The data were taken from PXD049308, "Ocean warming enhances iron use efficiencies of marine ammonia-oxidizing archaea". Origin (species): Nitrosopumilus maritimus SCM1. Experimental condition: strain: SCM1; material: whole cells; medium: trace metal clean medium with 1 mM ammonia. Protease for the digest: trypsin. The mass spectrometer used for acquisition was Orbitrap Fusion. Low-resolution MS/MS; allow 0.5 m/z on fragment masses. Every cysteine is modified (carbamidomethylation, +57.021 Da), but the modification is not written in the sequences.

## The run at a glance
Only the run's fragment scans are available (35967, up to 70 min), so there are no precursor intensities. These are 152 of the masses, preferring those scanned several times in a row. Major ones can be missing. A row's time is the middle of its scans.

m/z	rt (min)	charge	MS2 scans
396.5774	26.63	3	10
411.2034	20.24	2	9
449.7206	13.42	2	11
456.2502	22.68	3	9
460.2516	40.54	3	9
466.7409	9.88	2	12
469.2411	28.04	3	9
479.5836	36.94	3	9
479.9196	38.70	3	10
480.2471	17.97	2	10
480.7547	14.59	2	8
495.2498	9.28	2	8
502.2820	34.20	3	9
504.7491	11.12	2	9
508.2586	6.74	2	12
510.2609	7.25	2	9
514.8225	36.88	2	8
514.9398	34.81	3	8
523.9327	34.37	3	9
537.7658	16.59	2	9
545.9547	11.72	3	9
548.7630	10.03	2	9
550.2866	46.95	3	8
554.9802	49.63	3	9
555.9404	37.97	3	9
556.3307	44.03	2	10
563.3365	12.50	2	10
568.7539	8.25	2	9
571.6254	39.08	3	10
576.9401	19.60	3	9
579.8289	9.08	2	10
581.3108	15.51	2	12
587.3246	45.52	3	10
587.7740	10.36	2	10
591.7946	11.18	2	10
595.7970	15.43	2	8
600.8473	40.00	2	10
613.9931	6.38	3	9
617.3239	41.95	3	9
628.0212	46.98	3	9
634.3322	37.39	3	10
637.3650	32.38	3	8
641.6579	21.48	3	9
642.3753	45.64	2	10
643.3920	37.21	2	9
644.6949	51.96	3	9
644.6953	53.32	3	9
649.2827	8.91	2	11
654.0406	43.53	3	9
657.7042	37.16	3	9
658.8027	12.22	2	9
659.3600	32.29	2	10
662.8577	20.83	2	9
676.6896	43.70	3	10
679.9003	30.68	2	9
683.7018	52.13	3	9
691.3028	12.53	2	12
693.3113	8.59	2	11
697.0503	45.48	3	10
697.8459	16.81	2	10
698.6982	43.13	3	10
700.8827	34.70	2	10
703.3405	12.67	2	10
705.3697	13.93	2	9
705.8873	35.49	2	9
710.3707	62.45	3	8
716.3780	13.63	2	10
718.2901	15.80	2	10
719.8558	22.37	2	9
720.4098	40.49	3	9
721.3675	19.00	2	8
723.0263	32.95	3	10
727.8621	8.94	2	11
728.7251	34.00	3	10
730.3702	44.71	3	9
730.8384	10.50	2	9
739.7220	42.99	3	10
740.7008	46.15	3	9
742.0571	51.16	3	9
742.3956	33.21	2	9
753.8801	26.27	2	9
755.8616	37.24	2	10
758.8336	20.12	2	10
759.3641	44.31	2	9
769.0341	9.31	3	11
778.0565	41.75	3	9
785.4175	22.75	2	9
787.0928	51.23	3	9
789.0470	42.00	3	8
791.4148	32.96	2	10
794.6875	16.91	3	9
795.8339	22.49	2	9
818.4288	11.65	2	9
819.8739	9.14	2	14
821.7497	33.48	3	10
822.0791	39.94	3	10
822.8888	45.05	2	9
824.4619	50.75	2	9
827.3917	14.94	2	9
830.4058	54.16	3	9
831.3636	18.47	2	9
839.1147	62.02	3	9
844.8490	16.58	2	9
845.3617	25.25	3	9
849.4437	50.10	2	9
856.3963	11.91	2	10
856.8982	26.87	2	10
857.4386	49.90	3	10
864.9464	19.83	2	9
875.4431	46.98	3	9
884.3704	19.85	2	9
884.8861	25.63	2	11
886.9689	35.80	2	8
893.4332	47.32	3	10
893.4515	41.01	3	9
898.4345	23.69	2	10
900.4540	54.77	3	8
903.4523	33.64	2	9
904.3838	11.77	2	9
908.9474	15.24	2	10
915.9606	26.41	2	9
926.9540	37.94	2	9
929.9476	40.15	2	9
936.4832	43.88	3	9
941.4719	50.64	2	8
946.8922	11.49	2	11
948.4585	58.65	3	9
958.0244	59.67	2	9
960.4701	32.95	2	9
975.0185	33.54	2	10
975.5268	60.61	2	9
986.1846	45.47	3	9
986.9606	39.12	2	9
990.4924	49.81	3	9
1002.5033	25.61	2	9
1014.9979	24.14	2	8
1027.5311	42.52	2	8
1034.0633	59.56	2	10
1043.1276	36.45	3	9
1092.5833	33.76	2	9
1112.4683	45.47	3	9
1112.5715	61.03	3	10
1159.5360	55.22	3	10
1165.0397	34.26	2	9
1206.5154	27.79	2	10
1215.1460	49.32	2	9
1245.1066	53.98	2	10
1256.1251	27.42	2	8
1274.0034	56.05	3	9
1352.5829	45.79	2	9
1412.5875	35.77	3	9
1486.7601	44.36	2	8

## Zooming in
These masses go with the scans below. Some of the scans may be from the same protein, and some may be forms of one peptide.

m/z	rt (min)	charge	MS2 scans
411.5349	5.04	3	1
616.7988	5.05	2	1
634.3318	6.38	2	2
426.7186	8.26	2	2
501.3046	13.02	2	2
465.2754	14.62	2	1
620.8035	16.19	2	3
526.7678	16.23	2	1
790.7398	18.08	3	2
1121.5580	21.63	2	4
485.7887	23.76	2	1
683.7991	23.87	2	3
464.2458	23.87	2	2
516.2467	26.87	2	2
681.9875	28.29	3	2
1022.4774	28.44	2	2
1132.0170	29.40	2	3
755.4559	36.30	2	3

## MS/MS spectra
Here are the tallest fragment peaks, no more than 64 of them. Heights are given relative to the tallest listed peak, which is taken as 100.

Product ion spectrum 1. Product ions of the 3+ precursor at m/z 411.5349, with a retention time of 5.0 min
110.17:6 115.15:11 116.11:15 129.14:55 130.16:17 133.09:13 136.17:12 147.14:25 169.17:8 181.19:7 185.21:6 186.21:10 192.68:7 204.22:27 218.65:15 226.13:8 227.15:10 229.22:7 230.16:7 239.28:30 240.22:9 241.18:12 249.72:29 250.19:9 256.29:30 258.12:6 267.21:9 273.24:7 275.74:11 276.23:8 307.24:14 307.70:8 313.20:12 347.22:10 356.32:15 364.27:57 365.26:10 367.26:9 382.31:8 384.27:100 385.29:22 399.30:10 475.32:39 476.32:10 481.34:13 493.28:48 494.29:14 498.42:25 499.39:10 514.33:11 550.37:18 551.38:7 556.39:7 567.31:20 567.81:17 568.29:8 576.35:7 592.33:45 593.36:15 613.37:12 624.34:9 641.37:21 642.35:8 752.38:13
Best hit: VRQPCVECGK [0.99]
Protein: Uncharacterized protein (Nmar_1031, A9A3J5)
Peak labels:
110.17 6 ?
115.15 11 ?
116.11 15 ?
129.14 55 ?
130.16 17 ?
133.09 13 ?
136.17 12 ?
147.14 25 y1
169.17 8 ?
181.19 7 ?
185.21 6 ?
186.21 10 y2-18
192.68 7 b3^2
204.22 27 y2
218.65 15 ?
226.13 8 ?
227.15 10 ?
229.22 7 ?
230.16 7 ?
239.28 30 ?
240.22 9 ?
241.18 12 b4^2
249.72 29 ?
250.19 9 ?
256.29 30 b2
258.12 6 ?
267.21 9 ?
273.24 7 ?
275.74 11 ?
276.23 8 ?
307.24 14 ?
307.70 8 ?
313.20 12 ?
347.22 10 y3-17
356.32 15 a3
364.27 57 y3
365.26 10 y3 iso1
367.26 9 b3-17
382.31 8 ?
384.27 100 b3
385.29 22 b3 iso1
399.30 10 ?
475.32 39 ?
476.32 10 ?
481.34 13 b4
493.28 48 y4
494.29 14 y4 iso1
498.42 25 ?
499.39 10 ?
514.33 11 ?
550.37 18 ?
551.38 7 ?
556.39 7 ?
567.31 20 y9^2
567.81 17 ?
568.29 8 ?
576.35 7 ?
592.33 45 y5
593.36 15 y5 iso1
613.37 12 ?
624.34 9 ?
641.37 21 b5
642.35 8 b5 iso1
752.38 13 y6

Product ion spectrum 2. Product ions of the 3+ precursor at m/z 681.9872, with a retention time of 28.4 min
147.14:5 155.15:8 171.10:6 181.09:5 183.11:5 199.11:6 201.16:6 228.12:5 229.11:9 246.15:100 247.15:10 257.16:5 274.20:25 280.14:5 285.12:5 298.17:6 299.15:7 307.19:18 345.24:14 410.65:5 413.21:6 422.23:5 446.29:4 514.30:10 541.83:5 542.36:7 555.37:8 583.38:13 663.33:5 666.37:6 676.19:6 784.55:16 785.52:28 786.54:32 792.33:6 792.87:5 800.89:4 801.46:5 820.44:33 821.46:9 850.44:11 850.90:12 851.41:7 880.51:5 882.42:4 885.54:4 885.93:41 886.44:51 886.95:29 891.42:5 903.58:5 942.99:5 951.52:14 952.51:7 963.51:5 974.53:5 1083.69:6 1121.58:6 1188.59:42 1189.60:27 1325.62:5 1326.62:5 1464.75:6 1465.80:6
Best hit: CIAVQFHPEAAPGPFDCK [0.99]
Protein: Carbamoyl phosphate synthase small chain (carA, A9A4K4)
Peak labels:
147.14 5 y1
155.15 8 ?
171.10 6 ?
181.09 5 ?
183.11 5 ?
199.11 6 ?
201.16 6 ?
228.12 5 ?
229.11 9 ?
246.15 100 a2
247.15 10 ?
257.16 5 ?
274.20 25 b2
280.14 5 ?
285.12 5 ?
298.17 6 ?
299.15 7 ?
307.19 18 y2
345.24 14 b3
410.65 5 ?
413.21 6 ?
422.23 5 y3
446.29 4 y8^2
514.30 10 ?
541.83 5 b9^2
542.36 7 ?
555.37 8 b5-17
583.38 13 ?
663.33 5 y12^2
666.37 6 y5
676.19 6 ?
784.55 16 ?
785.52 28 ?
786.54 32 ?
792.33 6 ?
792.87 5 ?
800.89 4 y14^2
801.46 5 ?
820.44 33 y7
821.46 9 y7 iso1
850.44 11 y15^2
850.90 12 ?
851.41 7 ?
880.51 5 ?
882.42 4 ?
885.54 4 ?
885.93 41 y16^2
886.44 51 ?
886.95 29 ?
891.42 5 y8
903.58 5 ?
942.99 5 ?
951.52 14 ?
952.51 7 ?
963.51 5 ?
974.53 5 ?
1083.69 6 ?
1121.58 6 ?
1188.59 42 y11
1189.60 27 y11 iso1
1325.62 5 y12
1326.62 5 ?
1464.75 6 ?
1465.80 6 ?

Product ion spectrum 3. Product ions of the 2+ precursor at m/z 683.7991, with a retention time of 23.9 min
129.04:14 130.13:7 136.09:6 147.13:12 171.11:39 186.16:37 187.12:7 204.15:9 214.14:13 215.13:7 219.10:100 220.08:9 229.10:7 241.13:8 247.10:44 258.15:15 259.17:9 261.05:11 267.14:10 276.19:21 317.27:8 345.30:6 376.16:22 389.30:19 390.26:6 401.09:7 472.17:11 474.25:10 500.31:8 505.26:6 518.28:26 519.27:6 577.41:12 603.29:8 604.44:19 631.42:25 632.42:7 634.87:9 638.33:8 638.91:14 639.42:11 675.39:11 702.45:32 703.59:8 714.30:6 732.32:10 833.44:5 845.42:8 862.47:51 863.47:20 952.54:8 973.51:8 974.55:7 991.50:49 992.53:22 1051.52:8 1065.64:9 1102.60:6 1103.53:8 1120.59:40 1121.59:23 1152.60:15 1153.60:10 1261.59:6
Best hit: DMEECALEIEK [0.99]
Protein: Nucleotidyl transferase (Nmar_0843, A9A5M8)
Peak labels:
129.04 14 y1-18
130.13 7 ?
136.09 6 ?
147.13 12 y1
171.11 39 ?
186.16 37 ?
187.12 7 ?
204.15 9 ?
214.14 13 ?
215.13 7 ?
219.10 100 a2
220.08 9 ?
229.10 7 b2-18
241.13 8 ?
247.10 44 b2
258.15 15 y2-18
259.17 9 ?
261.05 11 ?
267.14 10 ?
276.19 21 y2
317.27 8 ?
345.30 6 ?
376.16 22 b3
389.30 19 y3
390.26 6 y3 iso1
401.09 7 ?
472.17 11 ?
474.25 10 ?
500.31 8 y4-18
505.26 6 b4
518.28 26 y4
519.27 6 y4 iso1
577.41 12 ?
603.29 8 ?
604.44 19 ?
631.42 25 y5
632.42 7 y5 iso1
634.87 9 ?
638.33 8 ?
638.91 14 ?
639.42 11 ?
675.39 11 ?
702.45 32 y6
703.59 8 y6 iso1
714.30 6 ?
732.32 10 ?
833.44 5 ?
845.42 8 y7-17
862.47 51 y7
863.47 20 y7 iso1
952.54 8 ?
973.51 8 y8-18
974.55 7 ?
991.50 49 y8
992.53 22 y8 iso1
1051.52 8 ?
1065.64 9 ?
1102.60 6 y9-18
1103.53 8 y9-17
1120.59 40 y9
1121.59 23 y9 iso1
1152.60 15 ?
1153.60 10 ?
1261.59 6 ?

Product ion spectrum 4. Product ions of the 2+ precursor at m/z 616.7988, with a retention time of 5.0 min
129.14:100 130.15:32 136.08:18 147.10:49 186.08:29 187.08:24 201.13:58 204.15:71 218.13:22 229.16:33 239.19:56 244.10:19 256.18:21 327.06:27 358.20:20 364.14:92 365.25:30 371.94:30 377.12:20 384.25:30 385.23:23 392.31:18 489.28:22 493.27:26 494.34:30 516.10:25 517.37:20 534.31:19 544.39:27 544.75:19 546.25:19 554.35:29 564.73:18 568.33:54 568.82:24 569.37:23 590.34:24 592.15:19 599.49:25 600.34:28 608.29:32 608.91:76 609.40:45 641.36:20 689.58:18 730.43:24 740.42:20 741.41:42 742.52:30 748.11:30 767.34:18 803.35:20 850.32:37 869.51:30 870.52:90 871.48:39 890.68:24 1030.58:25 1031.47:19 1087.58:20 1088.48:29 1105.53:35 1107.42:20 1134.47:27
The same neutral mass as scan 1, in a different charge state and at about the same time. Shared peaks include scan 1's b2, b3, b5, y1, y2, y3, y4 and y5.
Best hit: VRQPCVECGK [0.99]
Protein: Uncharacterized protein (Nmar_1031, A9A3J5)
Peak labels:
129.14 100 y1-18
130.15 32 ?
136.08 18 ?
147.10 49 y1
186.08 29 y2-18
187.08 24 ?
201.13 58 ?
204.15 71 y2
218.13 22 ?
229.16 33 ?
239.19 56 b2-17
244.10 19 ?
256.18 21 b2
327.06 27 ?
358.20 20 ?
364.14 92 y3
365.25 30 y3 iso1
371.94 30 ?
377.12 20 ?
384.25 30 b3
385.23 23 ?
392.31 18 ?
489.28 22 y8^2
493.27 26 y4
494.34 30 ?
516.10 25 ?
517.37 20 ?
534.31 19 ?
544.39 27 ?
544.75 19 ?
546.25 19 ?
554.35 29 ?
564.73 18 ?
568.33 54 ?
568.82 24 ?
569.37 23 ?
590.34 24 ?
592.15 19 y5
599.49 25 ?
600.34 28 ?
608.29 32 ?
608.91 76 ?
609.40 45 ?
641.36 20 b5
689.58 18 ?
730.43 24 ?
740.42 20 b6
741.41 42 ?
742.52 30 ?
748.11 30 ?
767.34 18 ?
803.35 20 ?
850.32 37 ?
869.51 30 b7
870.52 90 ?
871.48 39 ?
890.68 24 ?
1030.58 25 ?
1031.47 19 ?
1087.58 20 ?
1088.48 29 ?
1105.53 35 ?
1107.42 20 ?
1134.47 27 ?

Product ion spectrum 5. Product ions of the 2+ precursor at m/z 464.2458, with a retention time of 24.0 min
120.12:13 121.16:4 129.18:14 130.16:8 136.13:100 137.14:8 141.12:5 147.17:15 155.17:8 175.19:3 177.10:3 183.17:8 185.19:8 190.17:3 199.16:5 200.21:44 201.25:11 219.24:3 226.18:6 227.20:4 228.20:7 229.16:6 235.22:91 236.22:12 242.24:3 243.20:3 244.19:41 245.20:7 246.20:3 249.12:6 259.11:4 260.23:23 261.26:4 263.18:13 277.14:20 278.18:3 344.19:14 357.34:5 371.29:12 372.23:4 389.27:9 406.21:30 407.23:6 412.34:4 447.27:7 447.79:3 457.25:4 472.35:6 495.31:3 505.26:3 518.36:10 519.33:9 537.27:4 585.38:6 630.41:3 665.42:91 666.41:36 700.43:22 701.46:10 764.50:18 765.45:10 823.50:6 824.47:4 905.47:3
Best hit: YVFEELK [0.99]
Protein: Carbamoyl phosphate synthase small chain (carA, A9A4K4)
Peak labels:
120.12 13 imm F
121.16 4 ?
129.18 14 y1-18
130.16 8 ?
136.13 100 ?
137.14 8 ?
141.12 5 ?
147.17 15 y1
155.17 8 ?
175.19 3 ?
177.10 3 ?
183.17 8 ?
185.19 8 ?
190.17 3 ?
199.16 5 ?
200.21 44 ?
201.25 11 ?
219.24 3 ?
226.18 6 ?
227.20 4 ?
228.20 7 ?
229.16 6 ?
235.22 91 a2
236.22 12 ?
242.24 3 y2-18
243.20 3 y2-17
244.19 41 ?
245.20 7 ?
246.20 3 ?
249.12 6 ?
259.11 4 ?
260.23 23 y2
261.26 4 ?
263.18 13 b2
277.14 20 ?
278.18 3 ?
344.19 14 ?
357.34 5 ?
371.29 12 y3-18
372.23 4 ?
389.27 9 y3
406.21 30 ?
407.23 6 ?
412.34 4 ?
447.27 7 ?
447.79 3 ?
457.25 4 ?
472.35 6 ?
495.31 3 ?
505.26 3 ?
518.36 10 y4
519.33 9 ?
537.27 4 ?
585.38 6 ?
630.41 3 ?
665.42 91 y5
666.41 36 y5 iso1
700.43 22 ?
701.46 10 ?
764.50 18 y6
765.45 10 y6 iso1
823.50 6 ?
824.47 4 ?
905.47 3 ?

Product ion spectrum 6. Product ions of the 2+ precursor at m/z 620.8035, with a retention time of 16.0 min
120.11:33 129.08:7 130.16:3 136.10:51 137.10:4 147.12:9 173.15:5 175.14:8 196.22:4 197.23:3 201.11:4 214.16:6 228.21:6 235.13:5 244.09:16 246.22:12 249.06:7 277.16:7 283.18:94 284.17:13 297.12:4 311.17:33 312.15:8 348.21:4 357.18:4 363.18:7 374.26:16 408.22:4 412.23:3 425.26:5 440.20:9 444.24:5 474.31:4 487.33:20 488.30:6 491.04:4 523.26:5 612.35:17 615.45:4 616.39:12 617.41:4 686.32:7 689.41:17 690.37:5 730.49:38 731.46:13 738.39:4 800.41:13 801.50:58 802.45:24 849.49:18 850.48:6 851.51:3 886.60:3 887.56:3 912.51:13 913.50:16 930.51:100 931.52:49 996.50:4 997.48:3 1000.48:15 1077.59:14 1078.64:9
Best hit: YFEANEIQAR [0.99]
Protein: Carbamoyl phosphate synthase small chain (carA, A9A4K4)
Peak labels:
120.11 33 imm F
129.08 7 ?
130.16 3 ?
136.10 51 ?
137.10 4 ?
147.12 9 ?
173.15 5 ?
175.14 8 y1
196.22 4 ?
197.23 3 ?
201.11 4 ?
214.16 6 ?
228.21 6 y2-18
235.13 5 ?
244.09 16 ?
246.22 12 y2
249.06 7 ?
277.16 7 ?
283.18 94 a2
284.17 13 ?
297.12 4 ?
311.17 33 b2
312.15 8 ?
348.21 4 ?
357.18 4 y3-17
363.18 7 ?
374.26 16 y3
408.22 4 ?
412.23 3 a3
425.26 5 ?
440.20 9 b3
444.24 5 ?
474.31 4 ?
487.33 20 y4
488.30 6 y4 iso1
491.04 4 ?
523.26 5 ?
612.35 17 ?
615.45 4 ?
616.39 12 y5
617.41 4 y5 iso1
686.32 7 ?
689.41 17 ?
690.37 5 ?
730.49 38 y6
731.46 13 y6 iso1
738.39 4 ?
800.41 13 ?
801.50 58 y7
802.45 24 y7 iso1
849.49 18 b7-18
850.48 6 ?
851.51 3 ?
886.60 3 ?
887.56 3 ?
912.51 13 y8-18
913.50 16 y8-17
930.51 100 y8
931.52 49 y8 iso1
996.50 4 ?
997.48 3 ?
1000.48 15 ?
1077.59 14 y9
1078.64 9 y9 iso1

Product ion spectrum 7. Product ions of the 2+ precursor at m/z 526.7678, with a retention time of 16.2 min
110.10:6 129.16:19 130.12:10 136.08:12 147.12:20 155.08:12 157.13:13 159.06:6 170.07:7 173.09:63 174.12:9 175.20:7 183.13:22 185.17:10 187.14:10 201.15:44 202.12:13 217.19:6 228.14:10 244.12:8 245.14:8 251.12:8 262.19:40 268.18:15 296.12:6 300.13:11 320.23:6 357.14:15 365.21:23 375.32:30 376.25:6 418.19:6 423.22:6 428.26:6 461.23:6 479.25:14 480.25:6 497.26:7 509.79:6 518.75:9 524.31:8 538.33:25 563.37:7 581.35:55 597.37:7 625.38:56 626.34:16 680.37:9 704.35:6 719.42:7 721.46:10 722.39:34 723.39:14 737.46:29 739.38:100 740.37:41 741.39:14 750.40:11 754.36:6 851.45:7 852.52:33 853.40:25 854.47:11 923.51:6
Best hit: EAINSYLDK [0.99]
Protein: Uncharacterized protein (Nmar_1739, A9A2V8)
Peak labels:
110.10 6 ?
129.16 19 y1-18
130.12 10 ?
136.08 12 imm Y
147.12 20 y1
155.08 12 ?
157.13 13 ?
159.06 6 ?
170.07 7 ?
173.09 63 a2
174.12 9 ?
175.20 7 ?
183.13 22 b2-18
185.17 10 ?
187.14 10 ?
201.15 44 b2
202.12 13 ?
217.19 6 ?
228.14 10 ?
244.12 8 y2-18
245.14 8 ?
251.12 8 ?
262.19 40 y2
268.18 15 ?
296.12 6 b3-18
300.13 11 ?
320.23 6 ?
357.14 15 ?
365.21 23 ?
375.32 30 y3
376.25 6 y3 iso1
418.19 6 ?
423.22 6 ?
428.26 6 b4
461.23 6 ?
479.25 14 ?
480.25 6 ?
497.26 7 b5-18
509.79 6 ?
518.75 9 ?
524.31 8 ?
538.33 25 y4
563.37 7 ?
581.35 55 ?
597.37 7 ?
625.38 56 y5
626.34 16 y5 iso1
680.37 9 ?
704.35 6 ?
719.42 7 ?
721.46 10 ?
722.39 34 y6-17
723.39 14 y6-17 iso1
737.46 29 ?
739.38 100 y6
740.37 41 y6 iso1
741.39 14 ?
750.40 11 ?
754.36 6 ?
851.45 7 ?
852.52 33 y7
853.40 25 ?
854.47 11 ?
923.51 6 y8

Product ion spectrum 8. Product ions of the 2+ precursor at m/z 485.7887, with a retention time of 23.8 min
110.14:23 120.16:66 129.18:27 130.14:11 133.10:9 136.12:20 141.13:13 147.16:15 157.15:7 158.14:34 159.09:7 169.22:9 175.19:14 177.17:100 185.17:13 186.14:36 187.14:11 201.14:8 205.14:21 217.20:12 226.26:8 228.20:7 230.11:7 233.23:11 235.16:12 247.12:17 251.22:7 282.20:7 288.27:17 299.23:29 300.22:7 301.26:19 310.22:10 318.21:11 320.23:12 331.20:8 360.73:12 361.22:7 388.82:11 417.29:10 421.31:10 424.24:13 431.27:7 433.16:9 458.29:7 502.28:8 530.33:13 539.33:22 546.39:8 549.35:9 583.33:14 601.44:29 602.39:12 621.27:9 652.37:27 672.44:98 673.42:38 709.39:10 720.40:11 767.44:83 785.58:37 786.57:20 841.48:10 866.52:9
Best hit: NAIAAIELR [0.99]
Protein: Nucleotidyl transferase (Nmar_0843, A9A5M8)
Peak labels:
110.14 23 ?
120.16 66 ?
129.18 27 ?
130.14 11 ?
133.10 9 ?
136.12 20 ?
141.13 13 ?
147.16 15 ?
157.15 7 y1-18
158.14 34 a2
159.09 7 ?
169.22 9 b2-17
175.19 14 y1
177.17 100 ?
185.17 13 ?
186.14 36 b2
187.14 11 ?
201.14 8 ?
205.14 21 ?
217.20 12 ?
226.26 8 ?
228.20 7 ?
230.11 7 ?
233.23 11 ?
235.16 12 ?
247.12 17 ?
251.22 7 ?
282.20 7 b3-17
288.27 17 y2
299.23 29 b3
300.22 7 ?
301.26 19 y5^2
310.22 10 ?
318.21 11 ?
320.23 12 ?
331.20 8 ?
360.73 12 ?
361.22 7 ?
388.82 11 ?
417.29 10 y3
421.31 10 ?
424.24 13 b5-17
431.27 7 ?
433.16 9 ?
458.29 7 ?
502.28 8 ?
530.33 13 y4
539.33 22 ?
546.39 8 ?
549.35 9 ?
583.33 14 ?
601.44 29 y5
602.39 12 y5 iso1
621.27 9 ?
652.37 27 ?
672.44 98 y6
673.42 38 y6 iso1
709.39 10 ?
720.40 11 ?
767.44 83 ?
785.58 37 y7
786.57 20 y7 iso1
841.48 10 ?
866.52 9 ?

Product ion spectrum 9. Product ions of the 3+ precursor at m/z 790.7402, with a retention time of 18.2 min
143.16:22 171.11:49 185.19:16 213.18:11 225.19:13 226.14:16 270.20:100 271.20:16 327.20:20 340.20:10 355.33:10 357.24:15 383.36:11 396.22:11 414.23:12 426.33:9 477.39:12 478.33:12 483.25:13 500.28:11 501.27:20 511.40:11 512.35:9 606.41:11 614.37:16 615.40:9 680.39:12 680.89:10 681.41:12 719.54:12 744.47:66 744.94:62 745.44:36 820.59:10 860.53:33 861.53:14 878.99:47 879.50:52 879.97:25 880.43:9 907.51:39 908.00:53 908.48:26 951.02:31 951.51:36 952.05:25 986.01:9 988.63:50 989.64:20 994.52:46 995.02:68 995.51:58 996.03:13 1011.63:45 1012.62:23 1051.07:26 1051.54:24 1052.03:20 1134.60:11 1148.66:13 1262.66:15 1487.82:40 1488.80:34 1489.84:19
Best hit: GIVLSSGPGDPQNCPATIETTKK [0.99]
Protein: Carbamoyl phosphate synthase small chain (carA, A9A4K4)
Peak labels:
143.16 22 a2
171.11 49 b2
185.19 16 ?
213.18 11 ?
225.19 13 ?
226.14 16 ?
270.20 100 b3
271.20 16 ?
327.20 20 ?
340.20 10 ?
355.33 10 a4
357.24 15 ?
383.36 11 b4
396.22 11 ?
414.23 12 ?
426.33 9 ?
477.39 12 y4
478.33 12 ?
483.25 13 ?
500.28 11 ?
501.27 20 ?
511.40 11 ?
512.35 9 ?
606.41 11 y5
614.37 16 b7
615.40 9 ?
680.39 12 ?
680.89 10 ?
681.41 12 ?
719.54 12 y6
744.47 66 y13^2
744.94 62 ?
745.44 36 ?
820.59 10 y7
860.53 33 ?
861.53 14 ?
878.99 47 y16^2
879.50 52 ?
879.97 25 ?
880.43 9 ?
907.51 39 y17^2
908.00 53 ?
908.48 26 ?
951.02 31 y18^2
951.51 36 ?
952.05 25 ?
986.01 9 ?
988.63 50 y9
989.64 20 y9 iso1
994.52 46 y19^2
995.02 68 ?
995.51 58 ?
996.03 13 ?
1011.63 45 ?
1012.62 23 ?
1051.07 26 y20^2
1051.54 24 ?
1052.03 20 ?
1134.60 11 ?
1148.66 13 y10
1262.66 15 y11
1487.82 40 y13
1488.80 34 y13 iso1
1489.84 19 ?

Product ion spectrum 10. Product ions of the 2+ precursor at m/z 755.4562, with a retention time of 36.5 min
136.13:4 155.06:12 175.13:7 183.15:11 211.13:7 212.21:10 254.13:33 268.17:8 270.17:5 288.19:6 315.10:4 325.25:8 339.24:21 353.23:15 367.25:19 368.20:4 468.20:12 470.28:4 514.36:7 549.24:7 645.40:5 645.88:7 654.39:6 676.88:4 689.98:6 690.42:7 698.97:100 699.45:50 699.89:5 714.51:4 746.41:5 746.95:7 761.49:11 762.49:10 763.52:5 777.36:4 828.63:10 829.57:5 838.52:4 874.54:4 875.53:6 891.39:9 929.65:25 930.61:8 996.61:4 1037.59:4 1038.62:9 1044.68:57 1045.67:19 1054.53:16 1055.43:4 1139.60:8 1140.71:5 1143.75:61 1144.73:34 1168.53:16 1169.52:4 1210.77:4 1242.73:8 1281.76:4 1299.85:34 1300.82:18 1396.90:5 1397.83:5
Best hit: IPGVVDTNTVIILR [0.99]
Protein: Transcriptional regulator, AsnC family (Nmar_1292, A9A1K9)
Peak labels:
136.13 4 ?
155.06 12 ?
175.13 7 y1
183.15 11 a2
211.13 7 b2
212.21 10 ?
254.13 33 ?
268.17 8 b3
270.17 5 y2-18
288.19 6 y2
315.10 4 ?
325.25 8 ?
339.24 21 a4
353.23 15 ?
367.25 19 b4
368.20 4 b4 iso1
468.20 12 ?
470.28 4 ?
514.36 7 y4
549.24 7 ?
645.40 5 ?
645.88 7 ?
654.39 6 a7
676.88 4 ?
689.98 6 y13-18^2
690.42 7 ?
698.97 100 y13^2
699.45 50 ?
699.89 5 ?
714.51 4 y6
746.41 5 ?
746.95 7 ?
761.49 11 ?
762.49 10 ?
763.52 5 ?
777.36 4 ?
828.63 10 y7
829.57 5 y7 iso1
838.52 4 ?
874.54 4 ?
875.53 6 ?
891.39 9 ?
929.65 25 y8
930.61 8 y8 iso1
996.61 4 b10
1037.59 4 ?
1038.62 9 ?
1044.68 57 y9
1045.67 19 y9 iso1
1054.53 16 ?
1055.43 4 ?
1139.60 8 ?
1140.71 5 ?
1143.75 61 y10
1144.73 34 y10 iso1
1168.53 16 ?
1169.52 4 ?
1210.77 4 ?
1242.73 8 y11
1281.76 4 y12-18
1299.85 34 y12
1300.82 18 y12 iso1
1396.90 5 y13
1397.83 5 y13 iso1

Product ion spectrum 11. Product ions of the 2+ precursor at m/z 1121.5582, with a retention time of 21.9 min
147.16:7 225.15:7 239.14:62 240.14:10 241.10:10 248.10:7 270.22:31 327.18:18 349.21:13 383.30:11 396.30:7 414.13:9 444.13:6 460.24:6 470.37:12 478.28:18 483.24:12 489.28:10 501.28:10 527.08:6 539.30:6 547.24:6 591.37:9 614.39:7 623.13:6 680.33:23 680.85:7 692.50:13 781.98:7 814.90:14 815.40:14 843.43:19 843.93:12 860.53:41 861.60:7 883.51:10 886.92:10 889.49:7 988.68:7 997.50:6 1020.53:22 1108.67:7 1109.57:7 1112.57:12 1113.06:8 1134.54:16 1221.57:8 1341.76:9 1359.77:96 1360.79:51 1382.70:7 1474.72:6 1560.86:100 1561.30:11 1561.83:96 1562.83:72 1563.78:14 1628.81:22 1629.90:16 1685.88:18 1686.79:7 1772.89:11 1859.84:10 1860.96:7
Against scan 9, this peptide measures about 128.10 Da lighter. The peaks in common include that scan's b3, b4 and b7. Shifted by that mass: that scan's y4 to 349.21 (y3 here), y5 to 478.28 (y4 here), y6 to 591.37 (y5 here), y7 to 692.50 (y6 here), y9 to 860.53 (y8 here).
Best hit: GIVLSSGPGDPQNCPATIETTK [0.99]
Protein: Carbamoyl phosphate synthase small chain (carA, A9A4K4)
Peak labels:
147.16 7 y1
225.15 7 ?
239.14 62 ?
240.14 10 ?
241.10 10 ?
248.10 7 y2
270.22 31 b3
327.18 18 ?
349.21 13 y3
383.30 11 b4
396.30 7 ?
414.13 9 ?
444.13 6 ?
460.24 6 y4-18
470.37 12 b5
478.28 18 y4
483.24 12 ?
489.28 10 ?
501.28 10 ?
527.08 6 ?
539.30 6 b6-18
547.24 6 ?
591.37 9 y5
614.39 7 b7
623.13 6 ?
680.33 23 y12^2
680.85 7 ?
692.50 13 y6
781.98 7 ?
814.90 14 y15^2
815.40 14 ?
843.43 19 y16^2 or y8-17
843.93 12 ?
860.53 41 y8
861.60 7 y8 iso1
883.51 10 b10
886.92 10 y17^2
889.49 7 ?
988.68 7 ?
997.50 6 ?
1020.53 22 y9
1108.67 7 b12
1109.57 7 ?
1112.57 12 prec-18^2
1113.06 8 ?
1134.54 16 y10
1221.57 8 ?
1341.76 9 y12-18
1359.77 96 y12
1360.79 51 y12 iso1
1382.70 7 b14
1474.72 6 y13
1560.86 100 ?
1561.30 11 ?
1561.83 96 ?
1562.83 72 ?
1563.78 14 ?
1628.81 22 y15
1629.90 16 y15 iso1
1685.88 18 y16
1686.79 7 y16 iso1
1772.89 11 y17
1859.84 10 y18
1860.96 7 y18 iso1

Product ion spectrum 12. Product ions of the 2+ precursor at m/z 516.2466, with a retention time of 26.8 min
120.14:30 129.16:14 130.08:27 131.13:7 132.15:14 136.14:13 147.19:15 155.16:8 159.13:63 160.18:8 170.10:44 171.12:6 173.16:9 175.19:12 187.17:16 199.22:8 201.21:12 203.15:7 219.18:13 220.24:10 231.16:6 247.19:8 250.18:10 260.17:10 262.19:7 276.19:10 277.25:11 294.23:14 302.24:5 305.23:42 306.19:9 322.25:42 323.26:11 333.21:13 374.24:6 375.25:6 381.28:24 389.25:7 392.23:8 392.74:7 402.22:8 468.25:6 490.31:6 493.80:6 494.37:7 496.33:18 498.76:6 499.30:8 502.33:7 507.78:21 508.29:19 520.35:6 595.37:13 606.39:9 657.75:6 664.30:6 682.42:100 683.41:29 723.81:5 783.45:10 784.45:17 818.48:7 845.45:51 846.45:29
Best hit: WYSVDSFK [0.99]
Protein: Nucleotidyl transferase (Nmar_0843, A9A5M8)
Peak labels:
120.14 30 imm F
129.16 14 y1-18
130.08 27 ?
131.13 7 ?
132.15 14 ?
136.14 13 imm Y
147.19 15 y1
155.16 8 ?
159.13 63 ?
160.18 8 ?
170.10 44 ?
171.12 6 ?
173.16 9 ?
175.19 12 ?
187.17 16 ?
199.22 8 ?
201.21 12 ?
203.15 7 ?
219.18 13 ?
220.24 10 ?
231.16 6 ?
247.19 8 ?
250.18 10 ?
260.17 10 ?
262.19 7 ?
276.19 10 y2-18
277.25 11 y2-17
294.23 14 y2
302.24 5 ?
305.23 42 ?
306.19 9 ?
322.25 42 a2
323.26 11 ?
333.21 13 ?
374.24 6 ?
375.25 6 ?
381.28 24 y3
389.25 7 ?
392.23 8 ?
392.74 7 ?
402.22 8 ?
468.25 6 ?
490.31 6 ?
493.80 6 ?
494.37 7 ?
496.33 18 y4
498.76 6 ?
499.30 8 ?
502.33 7 ?
507.78 21 ?
508.29 19 ?
520.35 6 ?
595.37 13 y5
606.39 9 ?
657.75 6 ?
664.30 6 y6-18
682.42 100 y6
683.41 29 y6 iso1
723.81 5 ?
783.45 10 ?
784.45 17 ?
818.48 7 ?
845.45 51 y7
846.45 29 y7 iso1

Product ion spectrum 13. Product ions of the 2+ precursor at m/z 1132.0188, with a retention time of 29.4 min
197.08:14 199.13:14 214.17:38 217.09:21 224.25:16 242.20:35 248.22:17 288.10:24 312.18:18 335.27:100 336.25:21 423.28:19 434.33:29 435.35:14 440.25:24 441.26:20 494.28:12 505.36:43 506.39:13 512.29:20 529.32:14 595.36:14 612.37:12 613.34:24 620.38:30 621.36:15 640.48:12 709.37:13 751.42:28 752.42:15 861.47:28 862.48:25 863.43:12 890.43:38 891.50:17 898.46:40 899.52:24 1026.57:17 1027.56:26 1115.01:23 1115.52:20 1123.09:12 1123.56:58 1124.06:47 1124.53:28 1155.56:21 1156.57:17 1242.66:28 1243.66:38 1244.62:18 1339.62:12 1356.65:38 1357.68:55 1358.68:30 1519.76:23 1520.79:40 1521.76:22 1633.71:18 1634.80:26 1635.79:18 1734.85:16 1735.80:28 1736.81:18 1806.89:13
Best hit: QLSEATNYNSEQFMDAVSTK [0.99]
Protein: Carbamoyl phosphate synthase small chain (carA, A9A4K4)
Peak labels:
197.08 14 ?
199.13 14 ?
214.17 38 a2
217.09 21 ?
224.25 16 b2-18
242.20 35 b2
248.22 17 y2
288.10 24 ?
312.18 18 b3-17
335.27 100 y3
336.25 21 ?
423.28 19 ?
434.33 29 y4
435.35 14 ?
440.25 24 b4-18
441.26 20 ?
494.28 12 ?
505.36 43 y5
506.39 13 y5 iso1
512.29 20 b5-17
529.32 14 b5
595.36 14 ?
612.37 12 b6-18
613.34 24 b6-17
620.38 30 y6
621.36 15 y6 iso1
640.48 12 ?
709.37 13 ?
751.42 28 y7
752.42 15 y7 iso1
861.47 28 ?
862.48 25 ?
863.43 12 ?
890.43 38 b8-17
891.50 17 b8-17 iso1
898.46 40 y8
899.52 24 y8 iso1
1026.57 17 y9
1027.56 26 ?
1115.01 23 ?
1115.52 20 ?
1123.09 12 prec-18^2
1123.56 58 ?
1124.06 47 ?
1124.53 28 ?
1155.56 21 y10
1156.57 17 y10 iso1
1242.66 28 y11
1243.66 38 ?
1244.62 18 ?
1339.62 12 y12-17
1356.65 38 y12
1357.68 55 ?
1358.68 30 ?
1519.76 23 y13
1520.79 40 ?
1521.76 22 ?
1633.71 18 y14
1634.80 26 ?
1635.79 18 ?
1734.85 16 y15
1735.80 28 ?
1736.81 18 ?
1806.89 13 ?

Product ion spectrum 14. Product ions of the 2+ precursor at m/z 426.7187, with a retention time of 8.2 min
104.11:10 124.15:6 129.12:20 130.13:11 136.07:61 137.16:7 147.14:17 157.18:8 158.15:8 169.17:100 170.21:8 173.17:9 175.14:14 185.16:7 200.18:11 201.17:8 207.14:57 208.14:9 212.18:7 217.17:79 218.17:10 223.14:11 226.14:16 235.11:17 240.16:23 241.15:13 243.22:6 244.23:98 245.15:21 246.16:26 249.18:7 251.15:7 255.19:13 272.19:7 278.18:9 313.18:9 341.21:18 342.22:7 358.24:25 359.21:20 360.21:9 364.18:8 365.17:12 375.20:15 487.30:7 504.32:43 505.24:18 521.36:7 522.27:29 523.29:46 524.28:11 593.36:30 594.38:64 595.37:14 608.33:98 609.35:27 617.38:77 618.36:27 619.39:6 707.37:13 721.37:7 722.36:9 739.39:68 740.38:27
Best hit: IMSYNPK [0.99]
Protein: Carbamoyl phosphate synthase small chain (carA, A9A4K4)
Peak labels:
104.11 10 imm M
124.15 6 ?
129.12 20 y1-18
130.13 11 ?
136.07 61 imm Y
137.16 7 ?
147.14 17 y1
157.18 8 ?
158.15 8 ?
169.17 100 ?
170.21 8 ?
173.17 9 ?
175.14 14 ?
185.16 7 ?
200.18 11 ?
201.17 8 ?
207.14 57 ?
208.14 9 ?
212.18 7 ?
217.17 79 a2
218.17 10 ?
223.14 11 ?
226.14 16 y2-18
235.11 17 ?
240.16 23 ?
241.15 13 ?
243.22 6 ?
244.23 98 y2
245.15 21 b2
246.16 26 ?
249.18 7 ?
251.15 7 ?
255.19 13 ?
272.19 7 ?
278.18 9 ?
313.18 9 ?
341.21 18 y3-17
342.22 7 ?
358.24 25 y3
359.21 20 ?
360.21 9 ?
364.18 8 ?
365.17 12 ?
375.20 15 ?
487.30 7 ?
504.32 43 y4-17
505.24 18 y4-17 iso1
521.36 7 y4
522.27 29 ?
523.29 46 ?
524.28 11 ?
593.36 30 ?
594.38 64 ?
595.37 14 ?
608.33 98 y5
609.35 27 ?
617.38 77 ?
618.36 27 ?
619.39 6 ?
707.37 13 ?
721.37 7 y6-18
722.36 9 y6-17
739.39 68 y6
740.38 27 y6 iso1

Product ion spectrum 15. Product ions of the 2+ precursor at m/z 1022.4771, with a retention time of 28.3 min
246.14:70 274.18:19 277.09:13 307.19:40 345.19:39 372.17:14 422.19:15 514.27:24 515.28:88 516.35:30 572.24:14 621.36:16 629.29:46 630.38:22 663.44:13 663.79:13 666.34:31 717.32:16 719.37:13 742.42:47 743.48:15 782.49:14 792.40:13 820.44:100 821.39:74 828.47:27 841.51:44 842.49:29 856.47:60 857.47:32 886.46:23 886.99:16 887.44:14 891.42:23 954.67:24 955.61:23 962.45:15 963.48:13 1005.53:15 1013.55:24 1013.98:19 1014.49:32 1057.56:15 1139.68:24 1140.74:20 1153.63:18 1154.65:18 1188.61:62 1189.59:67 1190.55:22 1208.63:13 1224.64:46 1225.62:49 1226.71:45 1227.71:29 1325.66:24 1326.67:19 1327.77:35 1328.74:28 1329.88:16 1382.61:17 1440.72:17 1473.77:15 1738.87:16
The same neutral mass as scan 2, at another charge and at about the same time. Shared peaks include that scan's y2, y3, y5, y7, y8, y11, y12 and y12^2.
Best hit: CIAVQFHPEAAPGPFDCK [0.99]
Protein: Carbamoyl phosphate synthase small chain (carA, A9A4K4)
Peak labels:
246.14 70 a2
274.18 19 b2
277.09 13 ?
307.19 40 y2
345.19 39 b3
372.17 14 ?
422.19 15 y3
514.27 24 ?
515.28 88 ?
516.35 30 ?
572.24 14 b5
621.36 16 ?
629.29 46 ?
630.38 22 ?
663.44 13 y12^2
663.79 13 ?
666.34 31 y5
717.32 16 ?
719.37 13 b6
742.42 47 ?
743.48 15 ?
782.49 14 ?
792.40 13 ?
820.44 100 y7
821.39 74 ?
828.47 27 a7
841.51 44 ?
842.49 29 ?
856.47 60 b7
857.47 32 b7 iso1
886.46 23 ?
886.99 16 ?
887.44 14 ?
891.42 23 y8
954.67 24 ?
955.61 23 ?
962.45 15 y9
963.48 13 ?
1005.53 15 ?
1013.55 24 prec-18^2
1013.98 19 ?
1014.49 32 ?
1057.56 15 ?
1139.68 24 ?
1140.74 20 ?
1153.63 18 b10
1154.65 18 ?
1188.61 62 y11
1189.59 67 ?
1190.55 22 ?
1208.63 13 ?
1224.64 46 b11
1225.62 49 ?
1226.71 45 ?
1227.71 29 ?
1325.66 24 y12
1326.67 19 y12 iso1
1327.77 35 ?
1328.74 28 ?
1329.88 16 ?
1382.61 17 ?
1440.72 17 ?
1473.77 15 ?
1738.87 16 ?

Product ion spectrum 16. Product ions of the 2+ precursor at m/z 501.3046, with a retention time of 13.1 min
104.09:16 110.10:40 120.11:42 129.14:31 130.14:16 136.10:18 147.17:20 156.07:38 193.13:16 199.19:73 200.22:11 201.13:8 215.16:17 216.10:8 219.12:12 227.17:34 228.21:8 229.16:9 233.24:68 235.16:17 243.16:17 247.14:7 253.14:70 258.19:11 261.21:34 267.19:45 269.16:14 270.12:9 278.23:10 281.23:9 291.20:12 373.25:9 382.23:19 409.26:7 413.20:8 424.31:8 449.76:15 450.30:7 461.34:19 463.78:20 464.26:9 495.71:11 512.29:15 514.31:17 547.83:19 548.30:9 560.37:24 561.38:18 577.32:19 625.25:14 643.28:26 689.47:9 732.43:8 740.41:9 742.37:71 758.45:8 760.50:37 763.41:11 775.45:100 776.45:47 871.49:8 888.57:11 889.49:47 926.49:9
Best hit: IISQVGLSGK [0.99]
Protein: ABC transporter related (Nmar_0874, A9A1D5)
Peak labels:
104.09 16 ?
110.10 40 ?
120.11 42 ?
129.14 31 y1-18
130.14 16 ?
136.10 18 ?
147.17 20 y1
156.07 38 ?
193.13 16 ?
199.19 73 a2
200.22 11 ?
201.13 8 ?
215.16 17 ?
216.10 8 ?
219.12 12 ?
227.17 34 b2
228.21 8 ?
229.16 9 ?
233.24 68 ?
235.16 17 ?
243.16 17 ?
247.14 7 ?
253.14 70 ?
258.19 11 ?
261.21 34 ?
267.19 45 ?
269.16 14 ?
270.12 9 ?
278.23 10 ?
281.23 9 ?
291.20 12 y3
373.25 9 ?
382.23 19 ?
409.26 7 ?
413.20 8 ?
424.31 8 b4-18
449.76 15 ?
450.30 7 ?
461.34 19 y5
463.78 20 ?
464.26 9 ?
495.71 11 ?
512.29 15 ?
514.31 17 ?
547.83 19 ?
548.30 9 ?
560.37 24 y6
561.38 18 ?
577.32 19 ?
625.25 14 ?
643.28 26 ?
689.47 9 ?
732.43 8 ?
740.41 9 ?
742.37 71 ?
758.45 8 y8-17
760.50 37 ?
763.41 11 ?
775.45 100 y8
776.45 47 y8 iso1
871.49 8 y9-17
888.57 11 y9
889.49 47 ?
926.49 9 ?

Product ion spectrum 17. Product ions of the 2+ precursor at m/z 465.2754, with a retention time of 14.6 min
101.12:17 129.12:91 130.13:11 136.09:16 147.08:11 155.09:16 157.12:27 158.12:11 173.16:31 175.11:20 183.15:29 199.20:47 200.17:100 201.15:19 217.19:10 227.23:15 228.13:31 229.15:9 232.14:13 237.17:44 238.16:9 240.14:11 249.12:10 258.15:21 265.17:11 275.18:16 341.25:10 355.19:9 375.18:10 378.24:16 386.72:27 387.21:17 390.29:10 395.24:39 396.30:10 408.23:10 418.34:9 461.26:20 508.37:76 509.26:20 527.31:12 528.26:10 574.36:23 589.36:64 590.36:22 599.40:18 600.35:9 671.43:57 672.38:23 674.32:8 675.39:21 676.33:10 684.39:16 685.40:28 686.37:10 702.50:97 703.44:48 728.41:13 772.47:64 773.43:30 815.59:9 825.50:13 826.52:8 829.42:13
Best hit: NLIGNGTIK [0.85]; or LLQLADQK via the M+1 peak [0.05]
Different peptides fit this precursor.
Protein: Transcriptional regulator, AsnC family (Nmar_1292, A9A1K9)
Peak labels (top candidate):
101.12 17 ?
129.12 91 y1-18
130.13 11 ?
136.09 16 ?
147.08 11 y1
155.09 16 ?
157.12 27 ?
158.12 11 ?
173.16 31 ?
175.11 20 ?
183.15 29 ?
199.20 47 ?
200.17 100 a2
201.15 19 ?
217.19 10 ?
227.23 15 ?
228.13 31 b2
229.15 9 ?
232.14 13 ?
237.17 44 ?
238.16 9 ?
240.14 11 ?
249.12 10 ?
258.15 21 ?
265.17 11 ?
275.18 16 ?
341.25 10 b3
355.19 9 ?
375.18 10 ?
378.24 16 ?
386.72 27 ?
387.21 17 ?
390.29 10 ?
395.24 39 ?
396.30 10 ?
408.23 10 ?
418.34 9 y4
461.26 20 ?
508.37 76 ?
509.26 20 ?
527.31 12 ?
528.26 10 ?
574.36 23 ?
589.36 64 y6
590.36 22 y6 iso1
599.40 18 ?
600.35 9 ?
671.43 57 ?
672.38 23 ?
674.32 8 ?
675.39 21 ?
676.33 10 ?
684.39 16 ?
685.40 28 ?
686.37 10 ?
702.50 97 y7
703.44 48 y7 iso1
728.41 13 ?
772.47 64 ?
773.43 30 ?
815.59 9 y8
825.50 13 ?
826.52 8 ?
829.42 13 ?

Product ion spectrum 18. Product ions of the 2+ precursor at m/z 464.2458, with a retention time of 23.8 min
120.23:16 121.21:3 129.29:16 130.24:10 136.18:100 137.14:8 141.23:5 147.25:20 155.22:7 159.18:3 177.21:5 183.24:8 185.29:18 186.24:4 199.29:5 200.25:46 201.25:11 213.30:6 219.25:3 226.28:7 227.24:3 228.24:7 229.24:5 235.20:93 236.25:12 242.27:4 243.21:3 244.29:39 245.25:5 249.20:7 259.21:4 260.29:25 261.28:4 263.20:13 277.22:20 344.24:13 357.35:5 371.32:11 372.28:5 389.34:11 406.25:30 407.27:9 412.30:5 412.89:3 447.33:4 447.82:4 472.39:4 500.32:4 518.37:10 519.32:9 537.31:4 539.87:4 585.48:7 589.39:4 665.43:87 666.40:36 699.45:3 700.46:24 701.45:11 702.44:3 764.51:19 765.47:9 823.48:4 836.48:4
The same precursor as scan 5 and at about the same time. The peaks in common include scan 5's b2, y1, y2, y3, y4, y5 and y6.
Best hit: YVFEELK [0.99]
Protein: Carbamoyl phosphate synthase small chain (carA, A9A4K4)
Peak labels:
120.23 16 imm F
121.21 3 ?
129.29 16 ?
130.24 10 ?
136.18 100 ?
137.14 8 ?
141.23 5 ?
147.25 20 y1
155.22 7 ?
159.18 3 ?
177.21 5 ?
183.24 8 ?
185.29 18 ?
186.24 4 ?
199.29 5 ?
200.25 46 ?
201.25 11 ?
213.30 6 ?
219.25 3 ?
226.28 7 ?
227.24 3 ?
228.24 7 ?
229.24 5 ?
235.20 93 a2
236.25 12 ?
242.27 4 y2-18
243.21 3 ?
244.29 39 ?
245.25 5 ?
249.20 7 ?
259.21 4 ?
260.29 25 y2
261.28 4 ?
263.20 13 b2
277.22 20 ?
344.24 13 ?
357.35 5 ?
371.32 11 y3-18
372.28 5 ?
389.34 11 y3
406.25 30 ?
407.27 9 ?
412.30 5 ?
412.89 3 ?
447.33 4 ?
447.82 4 ?
472.39 4 ?
500.32 4 y4-18
518.37 10 y4
519.32 9 ?
537.31 4 ?
539.87 4 ?
585.48 7 ?
589.39 4 ?
665.43 87 y5
666.40 36 y5 iso1
699.45 3 ?
700.46 24 ?
701.45 11 ?
702.44 3 ?
764.51 19 y6
765.47 9 y6 iso1
823.48 4 ?
836.48 4 ?

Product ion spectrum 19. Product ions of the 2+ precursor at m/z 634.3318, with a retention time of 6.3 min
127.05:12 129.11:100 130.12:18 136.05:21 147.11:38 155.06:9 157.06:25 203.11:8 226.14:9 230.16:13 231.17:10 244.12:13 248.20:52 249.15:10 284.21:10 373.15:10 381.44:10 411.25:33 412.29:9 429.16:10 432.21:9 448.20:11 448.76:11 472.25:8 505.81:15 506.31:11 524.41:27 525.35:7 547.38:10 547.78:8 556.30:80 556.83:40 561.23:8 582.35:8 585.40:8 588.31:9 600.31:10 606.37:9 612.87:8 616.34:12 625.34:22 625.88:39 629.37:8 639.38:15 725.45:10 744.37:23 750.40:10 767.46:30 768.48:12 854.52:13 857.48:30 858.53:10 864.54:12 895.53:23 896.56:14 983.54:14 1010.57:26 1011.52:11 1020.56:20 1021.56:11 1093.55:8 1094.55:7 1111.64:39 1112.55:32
Best hit: GVTDKQDIYTK [0.99]
Protein: Uncharacterized protein (Nmar_1739, A9A2V8)
Peak labels:
127.05 12 ?
129.11 100 a2
130.12 18 ?
136.05 21 imm Y
147.11 38 y1
155.06 9 ?
157.06 25 b2
203.11 8 ?
226.14 9 ?
230.16 13 a3 or y2-18
231.17 10 ?
244.12 13 ?
248.20 52 y2
249.15 10 ?
284.21 10 ?
373.15 10 b4
381.44 10 ?
411.25 33 y3
412.29 9 y3 iso1
429.16 10 ?
432.21 9 ?
448.20 11 ?
448.76 11 ?
472.25 8 ?
505.81 15 y8^2
506.31 11 ?
524.41 27 y4
525.35 7 y4 iso1
547.38 10 ?
547.78 8 ?
556.30 80 y9^2
556.83 40 ?
561.23 8 b10^2
582.35 8 ?
585.40 8 ?
588.31 9 ?
600.31 10 ?
606.37 9 ?
612.87 8 ?
616.34 12 ?
625.34 22 prec-18^2
625.88 39 ?
629.37 8 b6
639.38 15 y5
725.45 10 ?
744.37 23 b7
750.40 10 y6-17
767.46 30 y6
768.48 12 y6 iso1
854.52 13 ?
857.48 30 b8
858.53 10 b8 iso1
864.54 12 ?
895.53 23 y7
896.56 14 y7 iso1
983.54 14 ?
1010.57 26 y8
1011.52 11 y8 iso1
1020.56 20 b9
1021.56 11 b9 iso1
1093.55 8 ?
1094.55 7 ?
1111.64 39 y9
1112.55 32 y9 iso1

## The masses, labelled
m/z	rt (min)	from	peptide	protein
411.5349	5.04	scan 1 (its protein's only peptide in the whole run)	VRQPCVECGK	Uncharacterized protein (A9A3J5) (rests on one peptide)
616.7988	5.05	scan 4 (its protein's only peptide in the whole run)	VRQPCVECGK	Uncharacterized protein (A9A3J5) (rests on one peptide)
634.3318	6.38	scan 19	GVTDKQDIYTK	Uncharacterized protein (A9A2V8)
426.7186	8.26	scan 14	IMSYNPK	carA
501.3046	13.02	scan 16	IISQVGLSGK	ABC transporter related (A9A1D5)
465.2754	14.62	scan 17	NLIGNGTIK	Transcriptional regulator, AsnC family (A9A1K9)
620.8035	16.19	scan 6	YFEANEIQAR	carA
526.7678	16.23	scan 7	EAINSYLDK	Uncharacterized protein (A9A2V8)
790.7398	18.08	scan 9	GIVLSSGPGDPQNCPATIETTKK	carA
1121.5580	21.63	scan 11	GIVLSSGPGDPQNCPATIETTK	carA
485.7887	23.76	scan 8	NAIAAIELR	Nucleotidyl transferase (A9A5M8)
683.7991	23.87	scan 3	DMEECALEIEK	Nucleotidyl transferase (A9A5M8)
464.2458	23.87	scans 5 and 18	YVFEELK	carA
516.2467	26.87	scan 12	WYSVDSFK	Nucleotidyl transferase (A9A5M8)
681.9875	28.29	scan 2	CIAVQFHPEAAPGPFDCK	carA
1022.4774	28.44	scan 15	CIAVQFHPEAAPGPFDCK	carA
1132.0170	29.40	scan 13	QLSEATNYNSEQFMDAVSTK	carA
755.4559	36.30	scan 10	IPGVVDTNTVIILR	Transcriptional regulator, AsnC family (A9A1K9)

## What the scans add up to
- Scans 2, 5, 6, 9, 11, 13, 14, 15 and 18: 7 peptides of Carbamoyl phosphate synthase small chain (carA, A9A4K4). These scans cover residues 92-101, 170-189, 235-264 and 355-379 of its 384 residues.
- Scans 3, 8 and 12: 3 peptides of Nucleotidyl transferase (Nmar_0843, A9A5M8). These scans cover residues 121-129 and 201-219 of its 222 residues.
- Scans 7 and 19: 2 peptides of Uncharacterized protein (Nmar_1739, A9A2V8). These scans cover residues 12-31 of its 76 residues.
- Scans 10 and 17: 2 peptides of Transcriptional regulator, AsnC family (Nmar_1292, A9A1K9). These scans cover residues 42-50 and 123-136 of its 139 residues.